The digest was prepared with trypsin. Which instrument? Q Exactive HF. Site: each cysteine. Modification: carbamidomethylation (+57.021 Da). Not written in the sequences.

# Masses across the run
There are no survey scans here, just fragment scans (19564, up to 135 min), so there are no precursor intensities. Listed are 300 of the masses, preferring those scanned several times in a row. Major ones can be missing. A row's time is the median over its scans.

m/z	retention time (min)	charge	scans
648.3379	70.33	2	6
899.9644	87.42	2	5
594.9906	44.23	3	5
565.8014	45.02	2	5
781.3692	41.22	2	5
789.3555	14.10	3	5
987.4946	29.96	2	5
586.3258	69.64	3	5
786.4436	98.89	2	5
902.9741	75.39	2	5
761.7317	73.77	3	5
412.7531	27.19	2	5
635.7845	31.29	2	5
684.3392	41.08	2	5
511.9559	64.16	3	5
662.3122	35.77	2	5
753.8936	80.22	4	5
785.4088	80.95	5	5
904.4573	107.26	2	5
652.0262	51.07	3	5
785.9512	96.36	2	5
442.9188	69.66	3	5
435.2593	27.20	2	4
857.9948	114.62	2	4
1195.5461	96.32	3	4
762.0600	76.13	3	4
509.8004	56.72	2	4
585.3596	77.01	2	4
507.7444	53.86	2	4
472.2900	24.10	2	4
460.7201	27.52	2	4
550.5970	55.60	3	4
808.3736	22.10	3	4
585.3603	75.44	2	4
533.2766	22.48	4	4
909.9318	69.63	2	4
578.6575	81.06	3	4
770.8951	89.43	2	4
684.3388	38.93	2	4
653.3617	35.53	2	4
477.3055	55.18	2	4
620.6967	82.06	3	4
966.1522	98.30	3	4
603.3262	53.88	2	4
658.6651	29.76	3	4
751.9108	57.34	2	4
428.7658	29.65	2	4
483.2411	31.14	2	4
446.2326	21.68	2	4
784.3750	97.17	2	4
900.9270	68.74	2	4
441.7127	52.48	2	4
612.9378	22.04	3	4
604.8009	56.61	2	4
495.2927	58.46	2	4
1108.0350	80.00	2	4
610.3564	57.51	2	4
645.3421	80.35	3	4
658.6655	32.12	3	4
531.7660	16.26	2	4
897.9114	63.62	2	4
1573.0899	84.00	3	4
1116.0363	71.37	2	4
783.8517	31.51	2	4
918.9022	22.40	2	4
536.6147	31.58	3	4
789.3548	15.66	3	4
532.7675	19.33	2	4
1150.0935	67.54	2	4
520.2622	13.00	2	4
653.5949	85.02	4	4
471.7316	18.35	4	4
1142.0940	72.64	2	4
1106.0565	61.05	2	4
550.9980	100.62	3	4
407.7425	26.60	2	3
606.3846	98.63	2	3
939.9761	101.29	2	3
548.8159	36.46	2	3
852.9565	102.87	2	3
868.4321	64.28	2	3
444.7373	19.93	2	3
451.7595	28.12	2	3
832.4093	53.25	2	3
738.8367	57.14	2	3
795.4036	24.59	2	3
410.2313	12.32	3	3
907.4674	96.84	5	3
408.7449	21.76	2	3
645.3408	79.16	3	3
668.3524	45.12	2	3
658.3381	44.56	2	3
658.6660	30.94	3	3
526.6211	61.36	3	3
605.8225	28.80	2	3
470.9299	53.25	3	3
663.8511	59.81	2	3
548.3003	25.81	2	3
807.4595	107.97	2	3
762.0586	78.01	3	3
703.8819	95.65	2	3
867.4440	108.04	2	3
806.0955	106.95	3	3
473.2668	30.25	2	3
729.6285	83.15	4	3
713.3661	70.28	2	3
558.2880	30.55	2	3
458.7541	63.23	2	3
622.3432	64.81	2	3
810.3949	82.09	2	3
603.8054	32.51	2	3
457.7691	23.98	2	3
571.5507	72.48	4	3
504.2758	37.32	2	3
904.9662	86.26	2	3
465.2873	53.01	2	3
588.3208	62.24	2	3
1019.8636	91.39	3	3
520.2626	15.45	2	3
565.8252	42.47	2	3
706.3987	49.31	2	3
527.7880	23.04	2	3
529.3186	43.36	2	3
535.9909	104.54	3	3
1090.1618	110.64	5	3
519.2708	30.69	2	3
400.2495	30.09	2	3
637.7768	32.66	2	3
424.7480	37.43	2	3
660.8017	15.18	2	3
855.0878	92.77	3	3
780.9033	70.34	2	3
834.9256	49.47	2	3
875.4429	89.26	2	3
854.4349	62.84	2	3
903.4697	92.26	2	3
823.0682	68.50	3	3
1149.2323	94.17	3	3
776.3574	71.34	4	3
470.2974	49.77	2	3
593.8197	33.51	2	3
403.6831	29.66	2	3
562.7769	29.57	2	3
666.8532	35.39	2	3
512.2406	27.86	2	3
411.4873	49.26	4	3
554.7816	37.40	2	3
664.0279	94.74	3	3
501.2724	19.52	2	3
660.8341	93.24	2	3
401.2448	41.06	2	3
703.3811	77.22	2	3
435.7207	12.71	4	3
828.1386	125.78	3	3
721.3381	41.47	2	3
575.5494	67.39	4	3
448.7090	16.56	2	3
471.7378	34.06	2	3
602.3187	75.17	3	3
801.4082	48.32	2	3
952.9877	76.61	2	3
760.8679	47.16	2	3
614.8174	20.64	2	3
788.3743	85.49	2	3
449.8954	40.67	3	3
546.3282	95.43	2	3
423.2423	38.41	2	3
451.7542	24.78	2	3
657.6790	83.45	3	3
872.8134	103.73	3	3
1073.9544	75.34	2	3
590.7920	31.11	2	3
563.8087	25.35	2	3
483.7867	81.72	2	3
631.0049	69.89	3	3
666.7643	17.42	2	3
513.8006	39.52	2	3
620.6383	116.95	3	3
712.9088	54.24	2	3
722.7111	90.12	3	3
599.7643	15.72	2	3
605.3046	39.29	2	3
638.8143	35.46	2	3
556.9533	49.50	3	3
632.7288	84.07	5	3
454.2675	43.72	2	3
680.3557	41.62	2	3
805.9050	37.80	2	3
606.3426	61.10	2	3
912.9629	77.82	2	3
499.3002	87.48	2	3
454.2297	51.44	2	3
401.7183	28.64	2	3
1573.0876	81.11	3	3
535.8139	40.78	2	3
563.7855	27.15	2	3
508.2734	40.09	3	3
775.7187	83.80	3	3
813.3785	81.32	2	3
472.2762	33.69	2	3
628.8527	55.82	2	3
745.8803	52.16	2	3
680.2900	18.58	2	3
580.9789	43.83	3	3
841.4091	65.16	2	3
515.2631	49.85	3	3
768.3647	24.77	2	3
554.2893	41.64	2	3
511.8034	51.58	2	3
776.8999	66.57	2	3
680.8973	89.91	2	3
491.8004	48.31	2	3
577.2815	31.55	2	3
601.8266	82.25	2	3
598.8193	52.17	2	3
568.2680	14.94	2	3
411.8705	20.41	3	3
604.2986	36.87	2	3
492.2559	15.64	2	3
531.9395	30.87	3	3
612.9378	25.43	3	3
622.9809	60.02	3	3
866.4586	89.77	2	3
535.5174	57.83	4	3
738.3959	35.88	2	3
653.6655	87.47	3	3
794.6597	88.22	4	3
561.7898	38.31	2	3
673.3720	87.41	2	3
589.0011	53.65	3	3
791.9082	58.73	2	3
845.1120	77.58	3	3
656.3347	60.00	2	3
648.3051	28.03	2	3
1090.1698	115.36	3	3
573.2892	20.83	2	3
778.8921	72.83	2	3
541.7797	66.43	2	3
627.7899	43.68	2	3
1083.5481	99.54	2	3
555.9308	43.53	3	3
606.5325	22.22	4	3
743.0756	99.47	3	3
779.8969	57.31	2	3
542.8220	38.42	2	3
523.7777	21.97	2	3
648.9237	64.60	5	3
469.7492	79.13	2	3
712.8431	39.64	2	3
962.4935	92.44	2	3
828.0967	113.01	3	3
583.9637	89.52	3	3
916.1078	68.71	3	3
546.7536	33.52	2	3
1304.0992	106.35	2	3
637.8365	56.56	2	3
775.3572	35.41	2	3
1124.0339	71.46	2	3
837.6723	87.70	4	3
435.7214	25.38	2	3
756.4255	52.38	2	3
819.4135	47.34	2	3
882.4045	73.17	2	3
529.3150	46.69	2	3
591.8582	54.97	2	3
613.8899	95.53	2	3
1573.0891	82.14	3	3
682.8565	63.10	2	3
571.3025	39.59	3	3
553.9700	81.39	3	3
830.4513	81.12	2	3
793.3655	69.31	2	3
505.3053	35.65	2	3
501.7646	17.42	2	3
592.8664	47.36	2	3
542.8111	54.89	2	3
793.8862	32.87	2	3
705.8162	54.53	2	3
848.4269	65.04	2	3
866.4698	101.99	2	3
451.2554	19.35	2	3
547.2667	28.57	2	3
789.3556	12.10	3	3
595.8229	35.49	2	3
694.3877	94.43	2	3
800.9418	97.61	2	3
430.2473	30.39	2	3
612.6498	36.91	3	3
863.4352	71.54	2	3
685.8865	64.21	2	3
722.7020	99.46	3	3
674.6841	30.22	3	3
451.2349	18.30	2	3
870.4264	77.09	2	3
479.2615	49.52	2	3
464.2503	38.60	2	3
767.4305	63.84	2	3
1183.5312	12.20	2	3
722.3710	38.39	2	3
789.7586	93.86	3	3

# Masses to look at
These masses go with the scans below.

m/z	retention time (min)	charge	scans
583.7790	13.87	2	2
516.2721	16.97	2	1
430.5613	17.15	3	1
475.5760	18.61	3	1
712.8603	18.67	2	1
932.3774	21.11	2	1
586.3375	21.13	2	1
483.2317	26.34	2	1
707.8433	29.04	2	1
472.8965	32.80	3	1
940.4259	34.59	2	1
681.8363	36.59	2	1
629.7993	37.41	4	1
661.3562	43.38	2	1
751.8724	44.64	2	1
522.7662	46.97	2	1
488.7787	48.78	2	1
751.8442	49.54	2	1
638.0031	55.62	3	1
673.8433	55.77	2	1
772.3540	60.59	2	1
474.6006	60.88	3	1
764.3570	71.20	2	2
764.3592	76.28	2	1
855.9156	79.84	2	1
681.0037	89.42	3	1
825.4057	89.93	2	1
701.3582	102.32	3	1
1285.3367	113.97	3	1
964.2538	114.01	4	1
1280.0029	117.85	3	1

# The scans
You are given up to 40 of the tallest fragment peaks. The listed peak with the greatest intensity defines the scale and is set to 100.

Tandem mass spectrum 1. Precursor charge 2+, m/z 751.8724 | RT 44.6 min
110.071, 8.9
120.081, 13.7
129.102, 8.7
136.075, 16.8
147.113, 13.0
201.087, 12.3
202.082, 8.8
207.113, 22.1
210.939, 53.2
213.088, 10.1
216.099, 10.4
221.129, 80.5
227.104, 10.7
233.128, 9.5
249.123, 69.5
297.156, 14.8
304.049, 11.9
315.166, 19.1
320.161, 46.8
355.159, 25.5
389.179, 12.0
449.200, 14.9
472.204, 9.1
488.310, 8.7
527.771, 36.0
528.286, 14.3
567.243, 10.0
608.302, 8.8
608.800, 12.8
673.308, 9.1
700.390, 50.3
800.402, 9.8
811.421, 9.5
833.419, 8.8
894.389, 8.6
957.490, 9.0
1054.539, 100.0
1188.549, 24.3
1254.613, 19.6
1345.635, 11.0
Interpreted peaks:
| m/z | ion |
|---|---|
| 147.113 | y1+ +K |
| 488.310 | y4+ +IEV |
| 700.390 | y6+ +PD |
| 957.490 | y8+ +EQ |
| 1054.539 | y9+ +P |
| 527.771 | y9++ |
| 1254.613 | y11+ +AE |
| 249.123 | b2+ +TF |
| 320.161 | b3+ +A |
| 449.200 | b4+ +E |
| 129.102 | y1-H2O+ |
| 811.421 | y7-NH3+ |
| 221.129 | a2+ |
| 201.087 | internal-AE |
| 213.088 | internal-PD |
| 227.104 | internal-EP |
| 355.159 | internal-PEQ |
| 567.243 | internal-PEQPD |
| 120.081 | immonium F |
Peptide: TFAEPEQPDIEVK (prob. 99%)

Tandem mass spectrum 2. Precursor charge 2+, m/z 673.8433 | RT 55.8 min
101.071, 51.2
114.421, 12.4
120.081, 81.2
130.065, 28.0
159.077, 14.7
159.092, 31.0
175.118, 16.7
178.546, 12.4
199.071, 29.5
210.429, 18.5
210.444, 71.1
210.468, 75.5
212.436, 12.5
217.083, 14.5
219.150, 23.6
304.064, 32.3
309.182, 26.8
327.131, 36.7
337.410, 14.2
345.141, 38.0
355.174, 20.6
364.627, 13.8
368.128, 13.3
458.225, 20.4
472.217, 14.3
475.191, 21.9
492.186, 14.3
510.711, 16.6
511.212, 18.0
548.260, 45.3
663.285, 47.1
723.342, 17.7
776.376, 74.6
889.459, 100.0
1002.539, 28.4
Interpreted peaks:
| m/z | ion |
|---|---|
| 175.118 | y1+ +R |
| 548.260 | y4+ +MQN |
| 663.285 | y5+ +D |
| 776.376 | y6+ +L |
| 889.459 | y7+ +L |
| 1002.539 | y8+ +I |
| 217.083 | b2+ +DT |
| 345.141 | b3+ +Q |
| 458.225 | b4+ +I |
| 199.071 | b2-H2O+ |
| 327.131 | b3-H2O+ |
| 101.071 | immonium Q |
Peptide: DTQILLDMQNR (prob. 99%)

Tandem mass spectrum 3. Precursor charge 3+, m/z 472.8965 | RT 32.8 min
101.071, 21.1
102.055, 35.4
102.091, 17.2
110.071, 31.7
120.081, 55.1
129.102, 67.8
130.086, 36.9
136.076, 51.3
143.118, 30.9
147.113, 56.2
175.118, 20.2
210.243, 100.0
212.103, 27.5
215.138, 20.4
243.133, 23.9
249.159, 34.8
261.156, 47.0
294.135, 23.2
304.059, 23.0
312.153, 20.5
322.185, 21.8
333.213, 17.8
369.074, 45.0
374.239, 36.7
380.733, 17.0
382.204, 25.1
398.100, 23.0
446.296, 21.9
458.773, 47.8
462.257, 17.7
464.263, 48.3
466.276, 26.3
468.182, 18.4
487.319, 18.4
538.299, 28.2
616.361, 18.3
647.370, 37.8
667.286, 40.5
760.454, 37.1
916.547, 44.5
Interpreted peaks:
| m/z | ion |
|---|---|
| 147.113 | y1+ +K |
| 261.156 | y2+ +N |
| 374.239 | y3+ +L |
| 487.319 | y4+ +I |
| 616.361 | y5+ +E |
| 468.182 | b4+ |
| 129.102 | y1-H2O+ |
| 130.086 | y1-NH3+ |
| 101.071 | immonium Q |
| 102.055 | immonium E |
| 110.071 | immonium H |
| 120.081 | immonium F |
Peptide: SDHQFGEEILNK (prob. 99%)

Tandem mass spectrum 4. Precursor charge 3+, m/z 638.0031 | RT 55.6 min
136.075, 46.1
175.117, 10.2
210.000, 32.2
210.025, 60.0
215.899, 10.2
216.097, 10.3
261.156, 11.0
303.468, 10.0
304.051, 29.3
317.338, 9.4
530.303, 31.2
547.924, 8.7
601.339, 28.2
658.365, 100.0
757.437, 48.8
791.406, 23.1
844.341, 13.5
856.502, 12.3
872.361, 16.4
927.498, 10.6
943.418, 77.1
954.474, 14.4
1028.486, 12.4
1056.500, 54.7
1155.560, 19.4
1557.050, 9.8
Interpreted peaks:
| m/z | ion |
|---|---|
| 175.117 | y1+ +R |
| 530.303 | y6+ |
| 601.339 | y7+ +A |
| 658.365 | y8+ +G |
| 757.437 | y9+ +V |
| 856.502 | y10+ +V |
| 943.418 | b8+ |
| 1056.500 | b9+ +I |
| 1155.560 | b10+ +V |
| 136.075 | immonium Y |
Peptide: VIDHEYDAIVVGAGGAGLR (prob. 90%)

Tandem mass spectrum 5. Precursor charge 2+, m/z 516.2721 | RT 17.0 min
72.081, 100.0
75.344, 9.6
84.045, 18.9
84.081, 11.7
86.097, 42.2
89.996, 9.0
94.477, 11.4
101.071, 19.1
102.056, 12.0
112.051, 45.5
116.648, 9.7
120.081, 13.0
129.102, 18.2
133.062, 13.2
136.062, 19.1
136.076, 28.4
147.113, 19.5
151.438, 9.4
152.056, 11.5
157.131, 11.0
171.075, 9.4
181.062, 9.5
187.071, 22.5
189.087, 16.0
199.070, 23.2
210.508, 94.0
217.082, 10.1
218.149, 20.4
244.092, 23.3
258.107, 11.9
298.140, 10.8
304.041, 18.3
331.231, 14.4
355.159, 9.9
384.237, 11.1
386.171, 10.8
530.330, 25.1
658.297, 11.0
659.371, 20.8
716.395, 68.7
Interpreted peaks:
| m/z | ion |
|---|---|
| 147.113 | y1+ +K |
| 218.149 | y2+ +A |
| 331.231 | y3+ +L |
| 530.330 | y5+ +AQ |
| 659.371 | y6+ +E |
| 716.395 | y7+ +G |
| 217.082 | b2+ +ES |
| 129.102 | y1-H2O+ |
| 199.070 | b2-H2O+ |
| 298.140 | b3-H2O+ |
| 355.159 | b4-H2O+ |
| 102.056 | a1+ |
| 189.087 | a2+ |
| 187.071 | internal-GE |
| 258.107 | internal-GEA |
| 72.081 | immonium V |
| 84.045 | immonium E-H2O |
| 84.081 | immonium K-NH3 |
| 86.097 | immonium L/I |
| 101.071 | immonium Q |
Peptide: ESVGEAQLAK (prob. 99%)

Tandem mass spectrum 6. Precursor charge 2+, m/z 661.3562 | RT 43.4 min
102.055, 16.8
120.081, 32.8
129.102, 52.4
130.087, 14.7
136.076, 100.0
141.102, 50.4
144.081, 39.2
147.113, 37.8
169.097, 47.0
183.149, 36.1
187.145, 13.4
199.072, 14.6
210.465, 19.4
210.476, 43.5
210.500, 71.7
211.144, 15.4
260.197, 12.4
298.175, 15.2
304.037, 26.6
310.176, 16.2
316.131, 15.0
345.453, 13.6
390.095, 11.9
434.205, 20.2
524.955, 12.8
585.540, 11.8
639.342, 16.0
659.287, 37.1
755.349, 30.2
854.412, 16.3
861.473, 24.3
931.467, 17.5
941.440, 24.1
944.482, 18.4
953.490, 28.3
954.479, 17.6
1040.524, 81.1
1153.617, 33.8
Interpreted peaks:
| m/z | ion |
|---|---|
| 147.113 | y1+ +K |
| 260.197 | y2+ +L |
| 953.490 | y8+ |
| 1040.524 | y9+ +S |
| 1153.617 | y10+ +L |
| 169.097 | b2+ +AP |
| 129.102 | y1-H2O+ |
| 130.087 | y1-NH3+ |
| 141.102 | a2+ |
| 298.175 | internal-PLS |
| 102.055 | immonium E |
| 120.081 | immonium F |
Peptide: APLSSTQETFLK (prob. 90%)

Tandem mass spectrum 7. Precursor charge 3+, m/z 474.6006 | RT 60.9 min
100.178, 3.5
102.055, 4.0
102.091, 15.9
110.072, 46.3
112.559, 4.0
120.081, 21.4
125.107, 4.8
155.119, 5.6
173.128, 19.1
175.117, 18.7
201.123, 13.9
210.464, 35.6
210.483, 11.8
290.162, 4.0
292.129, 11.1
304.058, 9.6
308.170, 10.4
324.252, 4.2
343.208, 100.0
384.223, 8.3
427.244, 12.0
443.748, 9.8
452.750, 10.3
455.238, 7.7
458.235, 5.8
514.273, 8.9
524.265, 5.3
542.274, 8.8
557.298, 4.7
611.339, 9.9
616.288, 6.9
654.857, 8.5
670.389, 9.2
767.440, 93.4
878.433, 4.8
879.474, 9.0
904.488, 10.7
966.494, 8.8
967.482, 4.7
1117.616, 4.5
Interpreted peaks:
| m/z | ion |
|---|---|
| 175.117 | y1+ +R |
| 343.208 | y3+ +PA |
| 458.235 | y4+ +D |
| 557.298 | y5+ +V |
| 670.389 | y6+ +L |
| 767.440 | y7+ +P |
| 384.223 | y7++ |
| 904.488 | y8+ +H |
| 452.750 | y8++ |
| 611.339 | y11++ +FGL |
| 654.857 | y12++ +S |
| 201.123 | b2+ +LS |
| 443.748 | y8-H2O++ |
| 173.128 | a2+ |
| 292.129 | internal-SFG |
| 308.170 | internal-GLH |
| 455.238 | internal-FGLH |
| 110.072 | immonium H |
| 120.081 | immonium F |
Peptide: LSFGLHPLVDPAR (prob. 99%)

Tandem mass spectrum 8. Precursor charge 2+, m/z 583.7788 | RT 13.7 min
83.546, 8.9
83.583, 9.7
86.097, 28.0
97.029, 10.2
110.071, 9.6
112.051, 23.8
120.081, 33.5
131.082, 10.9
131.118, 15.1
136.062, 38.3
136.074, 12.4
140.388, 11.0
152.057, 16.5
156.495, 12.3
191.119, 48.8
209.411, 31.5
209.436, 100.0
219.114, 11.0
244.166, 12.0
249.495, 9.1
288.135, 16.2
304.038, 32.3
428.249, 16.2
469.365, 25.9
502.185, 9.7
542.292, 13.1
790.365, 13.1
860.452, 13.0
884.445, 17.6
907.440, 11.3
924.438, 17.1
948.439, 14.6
Interpreted peaks:
| m/z | ion |
|---|---|
| 244.166 | y2+ +PK |
| 428.249 | y4+ +PS |
| 790.365 | y7+ +SQM[Oxidation] |
| 948.439 | y9+ +SA |
| 219.114 | b2+ +AF |
| 884.445 | y9-CH4SO+ |
| 288.135 | b3-H2O+ |
| 191.119 | a2+ |
| 120.081 | immonium F |
Peptide: AFSASQM[Oxidation]PSPK (prob. 90%)

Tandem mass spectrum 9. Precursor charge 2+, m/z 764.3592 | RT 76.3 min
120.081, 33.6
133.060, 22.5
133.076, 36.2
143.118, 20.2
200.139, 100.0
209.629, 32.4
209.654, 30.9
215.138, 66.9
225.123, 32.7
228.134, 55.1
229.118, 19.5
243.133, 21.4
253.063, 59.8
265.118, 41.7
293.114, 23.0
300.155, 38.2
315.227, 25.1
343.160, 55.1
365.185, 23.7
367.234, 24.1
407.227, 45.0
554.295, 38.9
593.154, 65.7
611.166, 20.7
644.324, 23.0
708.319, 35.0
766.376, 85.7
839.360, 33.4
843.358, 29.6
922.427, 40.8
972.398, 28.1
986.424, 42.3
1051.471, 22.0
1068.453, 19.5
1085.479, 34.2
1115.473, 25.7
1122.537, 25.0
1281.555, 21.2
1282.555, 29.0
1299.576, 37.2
Interpreted peaks:
| m/z | ion |
|---|---|
| 365.185 | y3+ +AM[Oxidation]K |
| 708.319 | y6+ +DVE |
| 839.360 | y7+ +M |
| 986.424 | y8+ +F |
| 1115.473 | y9+ +E |
| 243.133 | b2+ +EL |
| 300.155 | b3+ +G |
| 644.324 | y6-CH4SO+ |
| 922.427 | y8-CH4SO+ |
| 1051.471 | y9-CH4SO+ |
| 225.123 | b2-H2O+ |
| 215.138 | a2+ |
| 120.081 | immonium F |
Peptide: ELGLEFMDVEAM[Oxidation]K (prob. 99%)

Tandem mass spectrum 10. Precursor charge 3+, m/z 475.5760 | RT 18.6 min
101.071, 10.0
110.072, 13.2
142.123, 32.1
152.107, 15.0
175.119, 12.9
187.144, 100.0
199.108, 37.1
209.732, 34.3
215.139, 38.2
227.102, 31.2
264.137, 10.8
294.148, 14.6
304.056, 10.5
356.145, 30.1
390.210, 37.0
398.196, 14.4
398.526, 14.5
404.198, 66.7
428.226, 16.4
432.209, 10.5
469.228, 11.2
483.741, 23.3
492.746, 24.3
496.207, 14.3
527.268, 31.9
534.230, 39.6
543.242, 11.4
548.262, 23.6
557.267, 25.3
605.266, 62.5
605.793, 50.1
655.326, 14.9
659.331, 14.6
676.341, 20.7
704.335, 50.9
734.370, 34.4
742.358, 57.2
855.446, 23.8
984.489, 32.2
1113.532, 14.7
Interpreted peaks:
| m/z | ion |
|---|---|
| 175.119 | y1+ +R |
| 390.210 | y3+ +SQ |
| 527.268 | y4+ +H |
| 264.137 | y4++ |
| 655.326 | y5+ +Q |
| 742.358 | y6+ +S |
| 855.446 | y7+ +L |
| 428.226 | y7++ |
| 984.489 | y8+ +E |
| 492.746 | y8++ |
| 1113.532 | y9+ +E |
| 557.267 | y9++ |
| 605.793 | y10++ +P |
| 404.198 | y10+++ |
| 215.139 | b2+ +LT |
| 483.741 | y8-H2O++ |
| 548.262 | y9-H2O++ |
| 187.144 | a2+ |
| 199.108 | internal-TP |
| 227.102 | internal-PE |
| 356.145 | internal-PEE |
| 469.228 | internal-PEEL |
| 101.071 | immonium Q |
| 110.072 | immonium H |
Peptide: LTPEELSQHSQR (prob. 99%)
Likely also present: RFDDAVVQSDM[Oxidation]K, charge 3, m/z 476.23; its peaks: y2+ 294.148, y4+ 496.207, b4+ 534.230, b5+ 605.266, b6+ 704.335

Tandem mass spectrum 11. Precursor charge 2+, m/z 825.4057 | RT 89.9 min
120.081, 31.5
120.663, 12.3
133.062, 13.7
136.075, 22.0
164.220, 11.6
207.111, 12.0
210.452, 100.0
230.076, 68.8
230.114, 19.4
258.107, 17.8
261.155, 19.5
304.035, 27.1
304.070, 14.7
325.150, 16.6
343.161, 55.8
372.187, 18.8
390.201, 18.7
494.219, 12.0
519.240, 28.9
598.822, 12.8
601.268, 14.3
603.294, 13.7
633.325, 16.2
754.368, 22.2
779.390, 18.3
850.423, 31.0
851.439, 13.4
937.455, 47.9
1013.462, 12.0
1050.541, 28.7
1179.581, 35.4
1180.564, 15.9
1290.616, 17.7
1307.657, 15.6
Interpreted peaks:
| m/z | ion |
|---|---|
| 261.155 | y2+ +NK |
| 390.201 | y3+ +E |
| 519.240 | y4+ +E |
| 779.390 | y6+ +FL |
| 850.423 | y7+ +A |
| 937.455 | y8+ +S |
| 1050.541 | y9+ +L |
| 1179.581 | y10+ +E |
| 1307.657 | y11+ +Q |
| 230.076 | b2+ +ND |
| 343.161 | b3+ +L |
| 372.187 | y3-H2O+ |
| 1290.616 | y11-NH3+ |
| 325.150 | b3-H2O+ |
| 230.114 | internal-QE-CO |
| 258.107 | internal-QE |
| 120.081 | immonium F |
Peptide: NDLQELSAFLEENK (prob. 99%)

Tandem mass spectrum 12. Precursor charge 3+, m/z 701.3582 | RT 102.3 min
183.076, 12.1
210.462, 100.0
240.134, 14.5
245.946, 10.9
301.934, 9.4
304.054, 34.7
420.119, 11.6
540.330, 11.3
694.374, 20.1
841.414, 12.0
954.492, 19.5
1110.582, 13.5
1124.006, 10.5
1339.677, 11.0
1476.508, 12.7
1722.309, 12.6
Interpreted peaks:
| m/z | ion |
|---|---|
| 694.374 | y6+ |
| 841.414 | y7+ +M[Oxidation] |
| 954.492 | y8+ +L |
| 1110.582 | y10+ +GV |
| 240.134 | internal-APA |
Peptide: TGSAFFAPAAAGVLM[Oxidation]AEAYLK (prob. 60%)

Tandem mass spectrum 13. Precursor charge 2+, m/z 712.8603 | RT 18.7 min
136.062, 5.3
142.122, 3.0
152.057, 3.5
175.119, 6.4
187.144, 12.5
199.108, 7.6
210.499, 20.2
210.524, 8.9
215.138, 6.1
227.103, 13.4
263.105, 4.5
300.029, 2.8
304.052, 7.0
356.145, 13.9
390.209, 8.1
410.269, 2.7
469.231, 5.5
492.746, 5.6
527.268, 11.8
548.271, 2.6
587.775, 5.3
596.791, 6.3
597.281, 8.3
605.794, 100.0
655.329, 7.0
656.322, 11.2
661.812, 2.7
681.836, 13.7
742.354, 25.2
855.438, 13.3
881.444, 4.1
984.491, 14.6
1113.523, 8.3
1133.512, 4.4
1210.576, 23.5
Same neutral mass as scan 10, at another charge and at about the same time. Recurring here: that scan's y4+, y5+, y6+, y7+, y8+, y8++, y9+ and y10++.
Interpreted peaks:
| m/z | ion |
|---|---|
| 175.119 | y1+ +R |
| 390.209 | y3+ +SQ |
| 527.268 | y4+ +H |
| 655.329 | y5+ +Q |
| 742.354 | y6+ +S |
| 855.438 | y7+ +L |
| 984.491 | y8+ +E |
| 492.746 | y8++ |
| 1113.523 | y9+ +E |
| 1210.576 | y10+ +P |
| 605.794 | y10++ |
| 656.322 | y11++ +T |
| 215.138 | b2+ +LT |
| 548.271 | y9-H2O++ |
| 596.791 | y10-H2O++ |
| 597.281 | y10-NH3++ |
| 187.144 | a2+ |
| 199.108 | internal-TP |
| 227.103 | internal-PE |
| 356.145 | internal-PEE |
| 469.231 | internal-PEEL |
Peptide: LTPEELSQHSQR (prob. 99%)

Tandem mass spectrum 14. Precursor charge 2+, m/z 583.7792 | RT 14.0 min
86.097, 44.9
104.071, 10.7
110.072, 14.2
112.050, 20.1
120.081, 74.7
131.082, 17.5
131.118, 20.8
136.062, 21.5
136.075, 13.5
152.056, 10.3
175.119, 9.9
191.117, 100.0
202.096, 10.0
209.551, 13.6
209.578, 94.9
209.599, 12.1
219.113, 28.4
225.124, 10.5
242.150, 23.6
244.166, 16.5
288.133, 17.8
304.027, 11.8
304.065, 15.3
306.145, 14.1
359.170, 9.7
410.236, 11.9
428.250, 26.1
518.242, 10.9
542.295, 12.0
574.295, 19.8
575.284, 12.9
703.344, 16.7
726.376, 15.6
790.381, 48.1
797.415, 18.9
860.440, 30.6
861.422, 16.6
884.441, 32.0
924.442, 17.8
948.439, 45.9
The same precursor as scan 8 and at about the same time. The peaks in common include that scan's b2+, y2+, y4+, y7+ and y9+.
Interpreted peaks:
| m/z | ion |
|---|---|
| 244.166 | y2+ +PK |
| 428.250 | y4+ +PS |
| 575.284 | y5+ +M[Oxidation] |
| 703.344 | y6+ +Q |
| 790.381 | y7+ +S |
| 861.422 | y8+ +A |
| 948.439 | y9+ +S |
| 219.113 | b2+ +AF |
| 306.145 | b3+ +S |
| 410.236 | y4-H2O+ |
| 726.376 | y7-CH4SO+ |
| 797.415 | y8-CH4SO+ |
| 884.441 | y9-CH4SO+ |
| 288.133 | b3-H2O+ |
| 359.170 | b4-H2O+ |
| 191.117 | a2+ |
| 120.081 | immonium F |
Peptide: AFSASQM[Oxidation]PSPK (prob. 99%)

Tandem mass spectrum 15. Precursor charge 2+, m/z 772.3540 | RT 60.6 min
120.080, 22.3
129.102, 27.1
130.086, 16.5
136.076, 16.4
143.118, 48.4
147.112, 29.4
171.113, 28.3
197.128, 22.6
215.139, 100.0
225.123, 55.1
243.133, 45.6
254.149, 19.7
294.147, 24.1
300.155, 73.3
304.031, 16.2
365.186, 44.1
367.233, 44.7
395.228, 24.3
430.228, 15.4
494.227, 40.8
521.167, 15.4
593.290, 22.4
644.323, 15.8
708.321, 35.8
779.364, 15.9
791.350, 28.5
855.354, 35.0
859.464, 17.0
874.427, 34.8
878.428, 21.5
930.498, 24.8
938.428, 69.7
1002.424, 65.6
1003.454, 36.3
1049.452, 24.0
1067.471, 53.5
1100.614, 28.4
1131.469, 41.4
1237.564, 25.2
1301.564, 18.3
Against scan 9, this peptide measures about 15.99 Da heavier. The peaks in common include scan 9's b2+, b3+, y3+ and y6+. Moved by the same mass: that scan's y7+ to 855.354, y8+ to 1002.424, y9+ to 1131.469.
Interpreted peaks:
| m/z | ion |
|---|---|
| 147.112 | y1+ +K |
| 294.147 | y2+ +M[Oxidation] |
| 365.186 | y3+ +A |
| 494.227 | y4+ +E |
| 593.290 | y5+ +V |
| 708.321 | y6+ +D |
| 855.354 | y7+ +M[Oxidation] |
| 1002.424 | y8+ +F |
| 1131.469 | y9+ +E |
| 1301.564 | y11+ +GL |
| 243.133 | b2+ +EL |
| 300.155 | b3+ +G |
| 129.102 | y1-H2O+ |
| 130.086 | y1-NH3+ |
| 430.228 | y4-CH4SO+ |
| 644.323 | y6-CH4SO+ |
| 938.428 | y8-CH4SO+ |
| 1067.471 | y9-CH4SO+ |
| 1237.564 | y11-CH4SO+ |
| 225.123 | b2-H2O+ |
| 395.228 | b4-H2O+ |
| 215.139 | a2+ |
| 143.118 | internal-LG-CO |
| 171.113 | internal-LG |
| 120.080 | immonium F |
Peptide: ELGLEFM[Oxidation]DVEAM[Oxidation]K (prob. 99%)

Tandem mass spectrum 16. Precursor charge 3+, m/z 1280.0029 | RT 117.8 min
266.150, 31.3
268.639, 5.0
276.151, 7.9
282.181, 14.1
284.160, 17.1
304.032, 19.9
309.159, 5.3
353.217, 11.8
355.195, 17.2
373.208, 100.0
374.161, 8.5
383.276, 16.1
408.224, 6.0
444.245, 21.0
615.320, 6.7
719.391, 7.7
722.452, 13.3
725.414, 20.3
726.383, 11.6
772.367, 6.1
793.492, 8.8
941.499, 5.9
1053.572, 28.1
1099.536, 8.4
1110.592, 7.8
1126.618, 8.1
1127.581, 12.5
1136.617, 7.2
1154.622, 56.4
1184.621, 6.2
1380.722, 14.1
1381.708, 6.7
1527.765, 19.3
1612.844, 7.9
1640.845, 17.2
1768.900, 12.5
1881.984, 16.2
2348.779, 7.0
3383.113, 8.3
Interpreted peaks:
| m/z | ion |
|---|---|
| 276.151 | y3+ +SVA |
| 373.208 | y4+ +P |
| 444.245 | y5+ +A |
| 725.414 | y8+ +PIA |
| 383.276 | b3+ +RLL |
| 722.452 | b6+ +PLE |
| 793.492 | b7+ +A |
| 1053.572 | b9+ +ME |
| 1154.622 | b10+ +T |
| 1380.722 | b12+ +PE |
| 1527.765 | b13+ +F |
| 1640.845 | b14+ +L |
| 1768.900 | b15+ +Q |
| 1881.984 | b16+ +L |
| 941.499 | b16++ |
| 355.195 | y4-H2O+ |
| 353.217 | b6-NH3++ |
| 1136.617 | b10-H2O+ |
| 1126.618 | a10+ |
| 266.150 | internal-PSV-H2O |
| 282.181 | internal-PIA |
| 284.160 | internal-PSV |
Peptide: RLLPLEAMETPEFLQLQNEISSSLSTGQPIAAPSVA (prob. 90%)

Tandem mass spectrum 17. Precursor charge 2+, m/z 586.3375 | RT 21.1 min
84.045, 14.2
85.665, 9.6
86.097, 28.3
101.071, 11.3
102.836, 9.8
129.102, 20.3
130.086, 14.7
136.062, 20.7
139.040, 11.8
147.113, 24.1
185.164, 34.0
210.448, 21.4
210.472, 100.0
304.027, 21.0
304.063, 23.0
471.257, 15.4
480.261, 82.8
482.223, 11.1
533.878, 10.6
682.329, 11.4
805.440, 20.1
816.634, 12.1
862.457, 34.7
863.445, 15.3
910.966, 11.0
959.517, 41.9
Interpreted peaks:
| m/z | ion |
|---|---|
| 147.113 | y1+ +K |
| 805.440 | y7+ |
| 862.457 | y8+ +G |
| 959.517 | y9+ +P |
| 480.261 | y9++ |
| 129.102 | y1-H2O+ |
| 130.086 | y1-NH3+ |
| 471.257 | y9-H2O++ |
| 185.164 | a2+ |
| 84.045 | immonium Q-NH3 |
| 86.097 | immonium L/I |
| 101.071 | immonium Q |
Peptide: VLPGSTQQTLK (prob. 90%)

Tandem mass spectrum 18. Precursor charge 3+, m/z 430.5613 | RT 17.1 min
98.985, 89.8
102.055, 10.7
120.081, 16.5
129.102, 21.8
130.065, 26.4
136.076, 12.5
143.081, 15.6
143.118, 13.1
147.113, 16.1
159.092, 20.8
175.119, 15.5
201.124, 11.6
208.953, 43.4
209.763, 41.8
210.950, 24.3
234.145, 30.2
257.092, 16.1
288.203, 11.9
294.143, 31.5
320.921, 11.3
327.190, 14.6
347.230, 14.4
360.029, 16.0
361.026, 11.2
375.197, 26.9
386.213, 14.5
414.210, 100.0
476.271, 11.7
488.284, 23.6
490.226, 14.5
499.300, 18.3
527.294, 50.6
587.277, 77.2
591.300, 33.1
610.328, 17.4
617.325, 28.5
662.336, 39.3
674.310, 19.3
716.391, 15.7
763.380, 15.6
Interpreted peaks:
| m/z | ion |
|---|---|
| 147.113 | y1+ +K |
| 234.145 | y2+ +S |
| 347.230 | y3+ +I |
| 476.271 | y4+ +E |
| 591.300 | y5+ +D |
| 662.336 | y6+ +A |
| 763.380 | y7+ +T |
| 414.210 | b4+ |
| 527.294 | b5+ +L |
| 129.102 | y1-H2O+ |
| 610.328 | b6-H2O+ |
| 386.213 | a4+ |
| 499.300 | a5+ |
| 102.055 | immonium E |
Peptide: RAGELTADEISK (prob. 99%)

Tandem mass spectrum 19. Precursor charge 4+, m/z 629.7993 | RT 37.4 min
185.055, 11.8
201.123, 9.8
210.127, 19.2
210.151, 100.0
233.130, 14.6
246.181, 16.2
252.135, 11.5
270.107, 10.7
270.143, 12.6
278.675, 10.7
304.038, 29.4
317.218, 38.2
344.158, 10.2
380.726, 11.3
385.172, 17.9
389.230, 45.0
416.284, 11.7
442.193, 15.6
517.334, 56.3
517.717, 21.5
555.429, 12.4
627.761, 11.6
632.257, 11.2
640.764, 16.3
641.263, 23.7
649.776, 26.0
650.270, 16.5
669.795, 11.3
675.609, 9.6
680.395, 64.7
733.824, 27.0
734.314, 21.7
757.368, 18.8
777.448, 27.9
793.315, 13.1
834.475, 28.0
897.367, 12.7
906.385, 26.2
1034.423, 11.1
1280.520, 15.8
Interpreted peaks:
| m/z | ion |
|---|---|
| 246.181 | y2+ +VK |
| 317.218 | y3+ +A |
| 416.284 | y4+ +V |
| 517.334 | y5+ +T |
| 680.395 | y6+ +Y |
| 777.448 | y7+ +P |
| 389.230 | y7++ |
| 834.475 | y8+ +G |
| 897.367 | b9+ |
| 1034.423 | b10+ +H |
| 517.717 | b10++ |
| 649.776 | b12++ +YT |
| 733.824 | b14++ +PA |
| 1280.520 | b12-H2O+ |
| 640.764 | b12-H2O++ |
| 641.263 | b12-NH3++ |
| 201.123 | internal-TV |
| 252.135 | internal-TPA-H2O |
| 270.107 | internal-DGP |
| 270.143 | internal-TPA |
| 385.172 | internal-PATD |
| 442.193 | internal-PATDG |
Peptide: DNGDGTHTVHYTPATDGPYTVAVK (prob. 90%)

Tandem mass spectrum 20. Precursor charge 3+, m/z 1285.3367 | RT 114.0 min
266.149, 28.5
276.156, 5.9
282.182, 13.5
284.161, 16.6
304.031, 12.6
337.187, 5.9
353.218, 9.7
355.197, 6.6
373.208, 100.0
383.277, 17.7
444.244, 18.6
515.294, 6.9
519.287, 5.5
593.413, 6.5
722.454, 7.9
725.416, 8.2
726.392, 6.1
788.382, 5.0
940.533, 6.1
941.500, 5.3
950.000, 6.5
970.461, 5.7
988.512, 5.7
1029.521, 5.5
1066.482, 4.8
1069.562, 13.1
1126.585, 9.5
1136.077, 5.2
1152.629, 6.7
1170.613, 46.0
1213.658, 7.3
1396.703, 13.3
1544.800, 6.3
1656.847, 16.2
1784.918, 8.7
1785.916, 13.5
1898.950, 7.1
Against scan 16, the neutral mass is about 16.00 Da heavier. The peaks in common include that scan's b3+, b6+, y3+, y4+, y5+ and y8+. Shifted by that mass: that scan's b9+ to 1069.562, b10+ to 1170.613, b12+ to 1396.703, b14+ to 1656.847, b15+ to 1784.918.
Interpreted peaks:
| m/z | ion |
|---|---|
| 276.156 | y3+ +SVA |
| 373.208 | y4+ +P |
| 444.244 | y5+ +A |
| 725.416 | y8+ +PIA |
| 383.277 | b3+ +RLL |
| 593.413 | b5+ +PL |
| 722.454 | b6+ +E |
| 940.533 | b8+ +AM[Oxidation] |
| 1069.562 | b9+ +E |
| 1170.613 | b10+ +T |
| 1396.703 | b12+ +PE |
| 1656.847 | b14+ +FL |
| 1784.918 | b15+ +Q |
| 355.197 | y4-H2O+ |
| 353.218 | b6-NH3++ |
| 1152.629 | b10-H2O+ |
| 1126.585 | b19-NH3++ |
| 266.149 | internal-PSV-H2O |
| 282.182 | internal-PIA |
| 284.161 | internal-PSV |
| 1785.916 | b15+ isotope |
Peptide: RLLPLEAM[Oxidation]ETPEFLQLQNEISSSLSTGQPIAAPSVA (prob. 90%)

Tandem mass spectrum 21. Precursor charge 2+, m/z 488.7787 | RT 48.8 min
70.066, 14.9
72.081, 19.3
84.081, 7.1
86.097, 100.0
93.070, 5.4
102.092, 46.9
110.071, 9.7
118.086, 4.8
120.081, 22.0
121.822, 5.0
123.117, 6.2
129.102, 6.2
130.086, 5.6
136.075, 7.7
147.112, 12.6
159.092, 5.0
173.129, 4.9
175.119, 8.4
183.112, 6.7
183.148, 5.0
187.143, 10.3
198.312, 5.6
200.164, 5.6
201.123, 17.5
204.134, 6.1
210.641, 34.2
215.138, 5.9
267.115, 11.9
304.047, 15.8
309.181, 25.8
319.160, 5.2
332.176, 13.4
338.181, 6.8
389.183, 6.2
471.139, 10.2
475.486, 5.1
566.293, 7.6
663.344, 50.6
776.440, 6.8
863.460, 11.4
Interpreted peaks:
| m/z | ion |
|---|---|
| 175.119 | y1+ +R |
| 338.181 | y2+ +Y |
| 566.293 | y4+ +VE |
| 663.344 | y5+ +P |
| 332.176 | y5++ |
| 863.460 | y7+ +SL |
| 201.123 | b2+ +IS |
| 183.112 | b2-H2O+ |
| 173.129 | a2+ |
| 70.066 | immonium P |
| 72.081 | immonium V |
| 86.097 | immonium L/I |
| 136.075 | immonium Y |
Peptide: ISLPVEYR (prob. 99%)

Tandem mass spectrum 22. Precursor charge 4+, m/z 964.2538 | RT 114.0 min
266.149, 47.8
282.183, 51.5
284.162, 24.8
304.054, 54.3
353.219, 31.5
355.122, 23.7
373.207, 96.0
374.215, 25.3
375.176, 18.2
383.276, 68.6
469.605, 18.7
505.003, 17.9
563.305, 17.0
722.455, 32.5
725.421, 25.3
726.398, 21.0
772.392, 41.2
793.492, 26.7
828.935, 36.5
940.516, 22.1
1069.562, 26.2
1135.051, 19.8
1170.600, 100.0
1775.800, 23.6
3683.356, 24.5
Same neutral mass as scan 20, at another charge and at about the same time. Recurring here: that scan's b3+, b6+, b8+, b9+, b10+, y4+ and y8+.
Interpreted peaks:
| m/z | ion |
|---|---|
| 373.207 | y4+ |
| 725.421 | y8+ |
| 383.276 | b3+ +RLL |
| 722.455 | b6+ +PLE |
| 793.492 | b7+ +A |
| 940.516 | b8+ +M[Oxidation] |
| 1069.562 | b9+ +E |
| 1170.600 | b10+ +T |
| 772.392 | b13++ +PEF |
| 828.935 | b14++ +L |
| 353.219 | b6-NH3++ |
| 266.149 | internal-PSV-H2O |
| 284.162 | internal-PSV |
Peptide: RLLPLEAM[Oxidation]ETPEFLQLQNEISSSLSTGQPIAAPSVA (prob. 90%)

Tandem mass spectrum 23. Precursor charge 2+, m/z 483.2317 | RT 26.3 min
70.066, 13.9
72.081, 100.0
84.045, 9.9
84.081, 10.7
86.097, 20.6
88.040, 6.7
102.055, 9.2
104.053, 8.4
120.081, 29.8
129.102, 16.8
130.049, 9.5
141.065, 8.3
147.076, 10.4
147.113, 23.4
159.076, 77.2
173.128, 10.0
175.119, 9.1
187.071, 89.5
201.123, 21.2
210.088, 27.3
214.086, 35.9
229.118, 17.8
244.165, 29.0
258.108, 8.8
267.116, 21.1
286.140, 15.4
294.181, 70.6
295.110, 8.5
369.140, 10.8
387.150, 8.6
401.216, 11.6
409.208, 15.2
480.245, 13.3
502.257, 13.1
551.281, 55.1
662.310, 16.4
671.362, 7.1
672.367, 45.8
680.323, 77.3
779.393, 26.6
Interpreted peaks:
| m/z | ion |
|---|---|
| 147.113 | y1+ +K |
| 294.181 | y2+ +F |
| 409.208 | y3+ +D |
| 480.245 | y4+ +A |
| 551.281 | y5+ +A |
| 680.323 | y6+ +E |
| 779.393 | y7+ +V |
| 187.071 | b2+ +DA |
| 286.140 | b3+ +V |
| 129.102 | y1-H2O+ |
| 662.310 | y6-H2O+ |
| 88.040 | a1+ |
| 159.076 | a2+ |
| 201.123 | internal-VE-CO |
| 229.118 | internal-VE |
| 258.108 | internal-AAD |
| 387.150 | internal-EAAD |
| 72.081 | immonium V |
| 84.045 | immonium E-H2O |
| 84.081 | immonium K-NH3 |
| 102.055 | immonium E |
| 120.081 | immonium F |
Peptide: DAVEAADFK (prob. 99%)

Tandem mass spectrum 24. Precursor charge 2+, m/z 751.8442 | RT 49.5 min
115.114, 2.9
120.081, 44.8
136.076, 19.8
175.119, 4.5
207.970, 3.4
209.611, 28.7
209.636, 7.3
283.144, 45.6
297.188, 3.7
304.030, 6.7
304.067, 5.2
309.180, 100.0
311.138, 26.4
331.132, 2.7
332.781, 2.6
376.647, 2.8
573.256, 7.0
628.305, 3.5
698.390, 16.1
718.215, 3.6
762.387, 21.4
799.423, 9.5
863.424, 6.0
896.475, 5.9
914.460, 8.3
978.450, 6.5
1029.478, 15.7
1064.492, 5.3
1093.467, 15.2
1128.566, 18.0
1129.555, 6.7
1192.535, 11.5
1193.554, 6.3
Interpreted peaks:
| m/z | ion |
|---|---|
| 175.119 | y1+ +R |
| 762.387 | y6+ |
| 863.424 | y7+ +T |
| 978.450 | y8+ +D |
| 1093.467 | y9+ +D |
| 1192.535 | y10+ +V |
| 311.138 | b2+ +FY |
| 799.423 | y7-CH4SO+ |
| 1029.478 | y9-CH4SO+ |
| 283.144 | a2+ |
| 120.081 | immonium F |
| 136.076 | immonium Y |
Peptide: FYVDDTPTELM[Oxidation]R (prob. 99%)

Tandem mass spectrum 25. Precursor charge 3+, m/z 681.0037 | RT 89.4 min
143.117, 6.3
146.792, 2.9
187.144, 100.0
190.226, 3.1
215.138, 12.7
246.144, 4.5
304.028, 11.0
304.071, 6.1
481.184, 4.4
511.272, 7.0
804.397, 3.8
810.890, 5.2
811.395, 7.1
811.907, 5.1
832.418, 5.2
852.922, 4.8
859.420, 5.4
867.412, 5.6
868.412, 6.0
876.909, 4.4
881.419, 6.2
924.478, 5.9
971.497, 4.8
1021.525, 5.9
Interpreted peaks: none
Peptide: not identified

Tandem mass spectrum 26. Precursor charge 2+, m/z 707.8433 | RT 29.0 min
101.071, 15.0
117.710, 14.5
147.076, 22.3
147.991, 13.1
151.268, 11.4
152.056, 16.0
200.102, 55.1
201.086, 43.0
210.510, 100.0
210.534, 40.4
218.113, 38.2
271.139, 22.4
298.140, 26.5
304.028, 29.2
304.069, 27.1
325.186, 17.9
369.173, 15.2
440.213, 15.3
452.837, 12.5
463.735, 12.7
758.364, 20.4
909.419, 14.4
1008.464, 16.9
Interpreted peaks:
| m/z | ion |
|---|---|
| 218.113 | y2+ +QA |
| 271.139 | b3+ +VNG |
| 758.364 | b8+ |
| 200.102 | y2-H2O+ |
| 201.086 | y2-NH3+ |
| 909.419 | b10-NH3+ |
| 298.140 | internal-PAE |
| 440.213 | internal-PAEAA |
| 101.071 | immonium Q |
Peptide: VNGVEGTTPAEAAQA (prob. 60%)

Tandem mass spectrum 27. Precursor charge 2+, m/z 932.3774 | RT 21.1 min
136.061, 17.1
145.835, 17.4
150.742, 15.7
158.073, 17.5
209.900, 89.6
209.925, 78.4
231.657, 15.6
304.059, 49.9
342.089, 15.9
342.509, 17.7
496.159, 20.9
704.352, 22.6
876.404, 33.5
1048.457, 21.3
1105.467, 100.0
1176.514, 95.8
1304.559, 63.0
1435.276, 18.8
Interpreted peaks:
| m/z | ion |
|---|---|
| 704.352 | y6+ |
| 876.404 | y8+ +GD |
| 1048.457 | y10+ +GD |
| 1105.467 | y11+ +G |
| 1176.514 | y12+ +A |
| 1304.559 | y14+ +GA |
| 342.089 | b3-H2O+ |
Peptide: EDDEAGAAGGDGDEETGLR (prob. 90%)

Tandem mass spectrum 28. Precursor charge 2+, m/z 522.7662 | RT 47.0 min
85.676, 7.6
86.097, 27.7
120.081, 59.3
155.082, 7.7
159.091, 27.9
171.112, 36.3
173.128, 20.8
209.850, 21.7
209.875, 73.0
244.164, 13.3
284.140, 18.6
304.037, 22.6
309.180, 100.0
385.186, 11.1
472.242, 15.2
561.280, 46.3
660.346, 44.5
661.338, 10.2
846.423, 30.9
Interpreted peaks:
| m/z | ion |
|---|---|
| 561.280 | y5+ |
| 660.346 | y6+ +V |
| 846.423 | y7+ +W |
| 472.242 | y8++ +P |
| 385.186 | b3+ +TPW |
| 171.112 | a2+ |
| 159.091 | immonium W |
Peptide: TPWVGGNWK (prob. 99%)

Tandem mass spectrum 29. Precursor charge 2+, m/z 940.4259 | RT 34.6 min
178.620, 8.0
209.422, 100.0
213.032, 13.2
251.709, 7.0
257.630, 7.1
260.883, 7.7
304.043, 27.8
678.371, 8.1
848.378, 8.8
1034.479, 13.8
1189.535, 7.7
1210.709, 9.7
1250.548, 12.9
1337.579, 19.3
Interpreted peaks:
| m/z | ion |
|---|---|
| 848.378 | y7+ |
| 1034.479 | y9+ +SV |
| 1250.548 | y11+ +SE |
| 1337.579 | y12+ +S |
Peptide: SVGADLSSESVANTEEER (prob. 60%)

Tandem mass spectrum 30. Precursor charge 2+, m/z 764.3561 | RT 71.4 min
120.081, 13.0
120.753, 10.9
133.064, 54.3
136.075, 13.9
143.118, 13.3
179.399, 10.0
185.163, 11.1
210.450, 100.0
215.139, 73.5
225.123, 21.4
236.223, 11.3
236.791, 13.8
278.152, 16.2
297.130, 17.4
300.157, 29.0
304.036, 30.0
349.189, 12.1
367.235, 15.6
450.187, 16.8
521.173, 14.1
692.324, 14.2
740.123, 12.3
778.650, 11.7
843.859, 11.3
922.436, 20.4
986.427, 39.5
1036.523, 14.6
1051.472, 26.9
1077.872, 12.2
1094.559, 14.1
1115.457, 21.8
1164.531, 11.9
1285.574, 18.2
Against scan 15, this peptide measures about 16.00 Da lighter. Recurring here: that scan's b3+. Shifted by that mass: that scan's y2+ to 278.152, y3+ to 349.189, y6+ to 692.324, y8+ to 986.427, y11+ to 1285.574.
Interpreted peaks:
| m/z | ion |
|---|---|
| 278.152 | y2+ +MK |
| 349.189 | y3+ +A |
| 692.324 | y6+ +DVE |
| 986.427 | y8+ +FM[Oxidation] |
| 1285.574 | y11+ +GLE |
| 300.157 | b3+ +ELG |
| 922.436 | y8-CH4SO+ |
| 1051.472 | y9-CH4SO+ |
| 225.123 | b2-H2O+ |
| 215.139 | a2+ |
| 120.081 | immonium F |
Peptide: ELGLEFM[Oxidation]DVEAMK (prob. 99%)

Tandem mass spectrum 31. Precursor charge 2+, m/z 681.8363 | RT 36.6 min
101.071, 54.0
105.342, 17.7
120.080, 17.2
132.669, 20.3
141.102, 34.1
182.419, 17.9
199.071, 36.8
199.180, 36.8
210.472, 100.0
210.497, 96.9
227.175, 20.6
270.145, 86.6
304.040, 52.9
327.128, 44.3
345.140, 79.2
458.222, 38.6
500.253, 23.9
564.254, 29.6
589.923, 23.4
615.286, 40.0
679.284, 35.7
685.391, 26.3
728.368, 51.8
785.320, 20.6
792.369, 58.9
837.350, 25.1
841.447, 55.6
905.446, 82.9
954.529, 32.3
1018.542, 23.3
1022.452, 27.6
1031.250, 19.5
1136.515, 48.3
Against scan 2, the neutral mass is about 15.99 Da heavier. Shared peaks include that scan's b3+ and b4+. Moved by the same mass: that scan's y4+ to 564.254, y5+ to 679.284, y6+ to 792.369, y7+ to 905.446, y8+ to 1018.542.
Interpreted peaks:
| m/z | ion |
|---|---|
| 564.254 | y4+ |
| 679.284 | y5+ +D |
| 792.369 | y6+ +L |
| 905.446 | y7+ +L |
| 1018.542 | y8+ +I |
| 345.140 | b3+ +DTQ |
| 458.222 | b4+ +I |
| 500.253 | y4-CH4SO+ |
| 615.286 | y5-CH4SO+ |
| 728.368 | y6-CH4SO+ |
| 841.447 | y7-CH4SO+ |
| 954.529 | y8-CH4SO+ |
| 199.071 | b2-H2O+ |
| 327.128 | b3-H2O+ |
| 101.071 | immonium Q |
Peptide: DTQILLDM[Oxidation]QNR (prob. 99%)

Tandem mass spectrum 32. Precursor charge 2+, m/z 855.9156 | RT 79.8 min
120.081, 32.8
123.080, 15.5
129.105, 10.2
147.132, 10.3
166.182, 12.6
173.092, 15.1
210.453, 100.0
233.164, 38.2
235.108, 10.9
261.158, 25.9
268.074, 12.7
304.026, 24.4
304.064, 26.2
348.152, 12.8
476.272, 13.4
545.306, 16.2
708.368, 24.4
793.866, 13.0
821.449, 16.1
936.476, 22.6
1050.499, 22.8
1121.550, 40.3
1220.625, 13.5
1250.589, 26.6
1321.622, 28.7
Interpreted peaks:
| m/z | ion |
|---|---|
| 545.306 | y5+ |
| 708.368 | y6+ +Y |
| 821.449 | y7+ +L |
| 936.476 | y8+ +D |
| 1121.550 | y10+ +AN |
| 1250.589 | y11+ +E |
| 1321.622 | y12+ +A |
| 261.158 | b2+ +LF |
| 233.164 | a2+ |
| 235.108 | internal-YA |
| 348.152 | internal-FEA |
| 120.081 | immonium F |
Peptide: LFEAEANDLYADIAR (prob. 90%)

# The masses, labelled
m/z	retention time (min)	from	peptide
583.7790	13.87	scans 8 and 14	AFSASQM[Oxidation]PSPK
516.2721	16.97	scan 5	ESVGEAQLAK
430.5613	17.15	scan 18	RAGELTADEISK
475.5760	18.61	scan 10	LTPEELSQHSQR
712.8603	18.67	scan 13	LTPEELSQHSQR
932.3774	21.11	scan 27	EDDEAGAAGGDGDEETGLR
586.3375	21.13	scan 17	VLPGSTQQTLK
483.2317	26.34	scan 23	DAVEAADFK
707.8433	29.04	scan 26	VNGVEGTTPAEAAQA (uncertain)
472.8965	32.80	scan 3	SDHQFGEEILNK
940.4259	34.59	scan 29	SVGADLSSESVANTEEER (uncertain)
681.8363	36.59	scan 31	DTQILLDM[Oxidation]QNR
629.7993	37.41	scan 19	DNGDGTHTVHYTPATDGPYTVAVK
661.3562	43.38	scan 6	APLSSTQETFLK
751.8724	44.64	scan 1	TFAEPEQPDIEVK
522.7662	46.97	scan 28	TPWVGGNWK
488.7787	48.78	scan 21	ISLPVEYR
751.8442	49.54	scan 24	FYVDDTPTELM[Oxidation]R
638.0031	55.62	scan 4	VIDHEYDAIVVGAGGAGLR
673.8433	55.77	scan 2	DTQILLDMQNR
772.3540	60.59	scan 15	ELGLEFM[Oxidation]DVEAM[Oxidation]K
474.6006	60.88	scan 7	LSFGLHPLVDPAR
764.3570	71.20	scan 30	ELGLEFM[Oxidation]DVEAMK
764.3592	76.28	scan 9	ELGLEFMDVEAM[Oxidation]K
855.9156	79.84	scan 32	LFEAEANDLYADIAR
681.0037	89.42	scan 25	not assigned
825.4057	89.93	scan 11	NDLQELSAFLEENK
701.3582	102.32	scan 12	TGSAFFAPAAAGVLM[Oxidation]AEAYLK (uncertain)
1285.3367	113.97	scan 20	RLLPLEAM[Oxidation]ETPEFLQLQNEISSSLSTGQPIAAPSVA
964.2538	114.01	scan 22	RLLPLEAM[Oxidation]ETPEFLQLQNEISSSLSTGQPIAAPSVA
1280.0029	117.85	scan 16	RLLPLEAMETPEFLQLQNEISSSLSTGQPIAAPSVA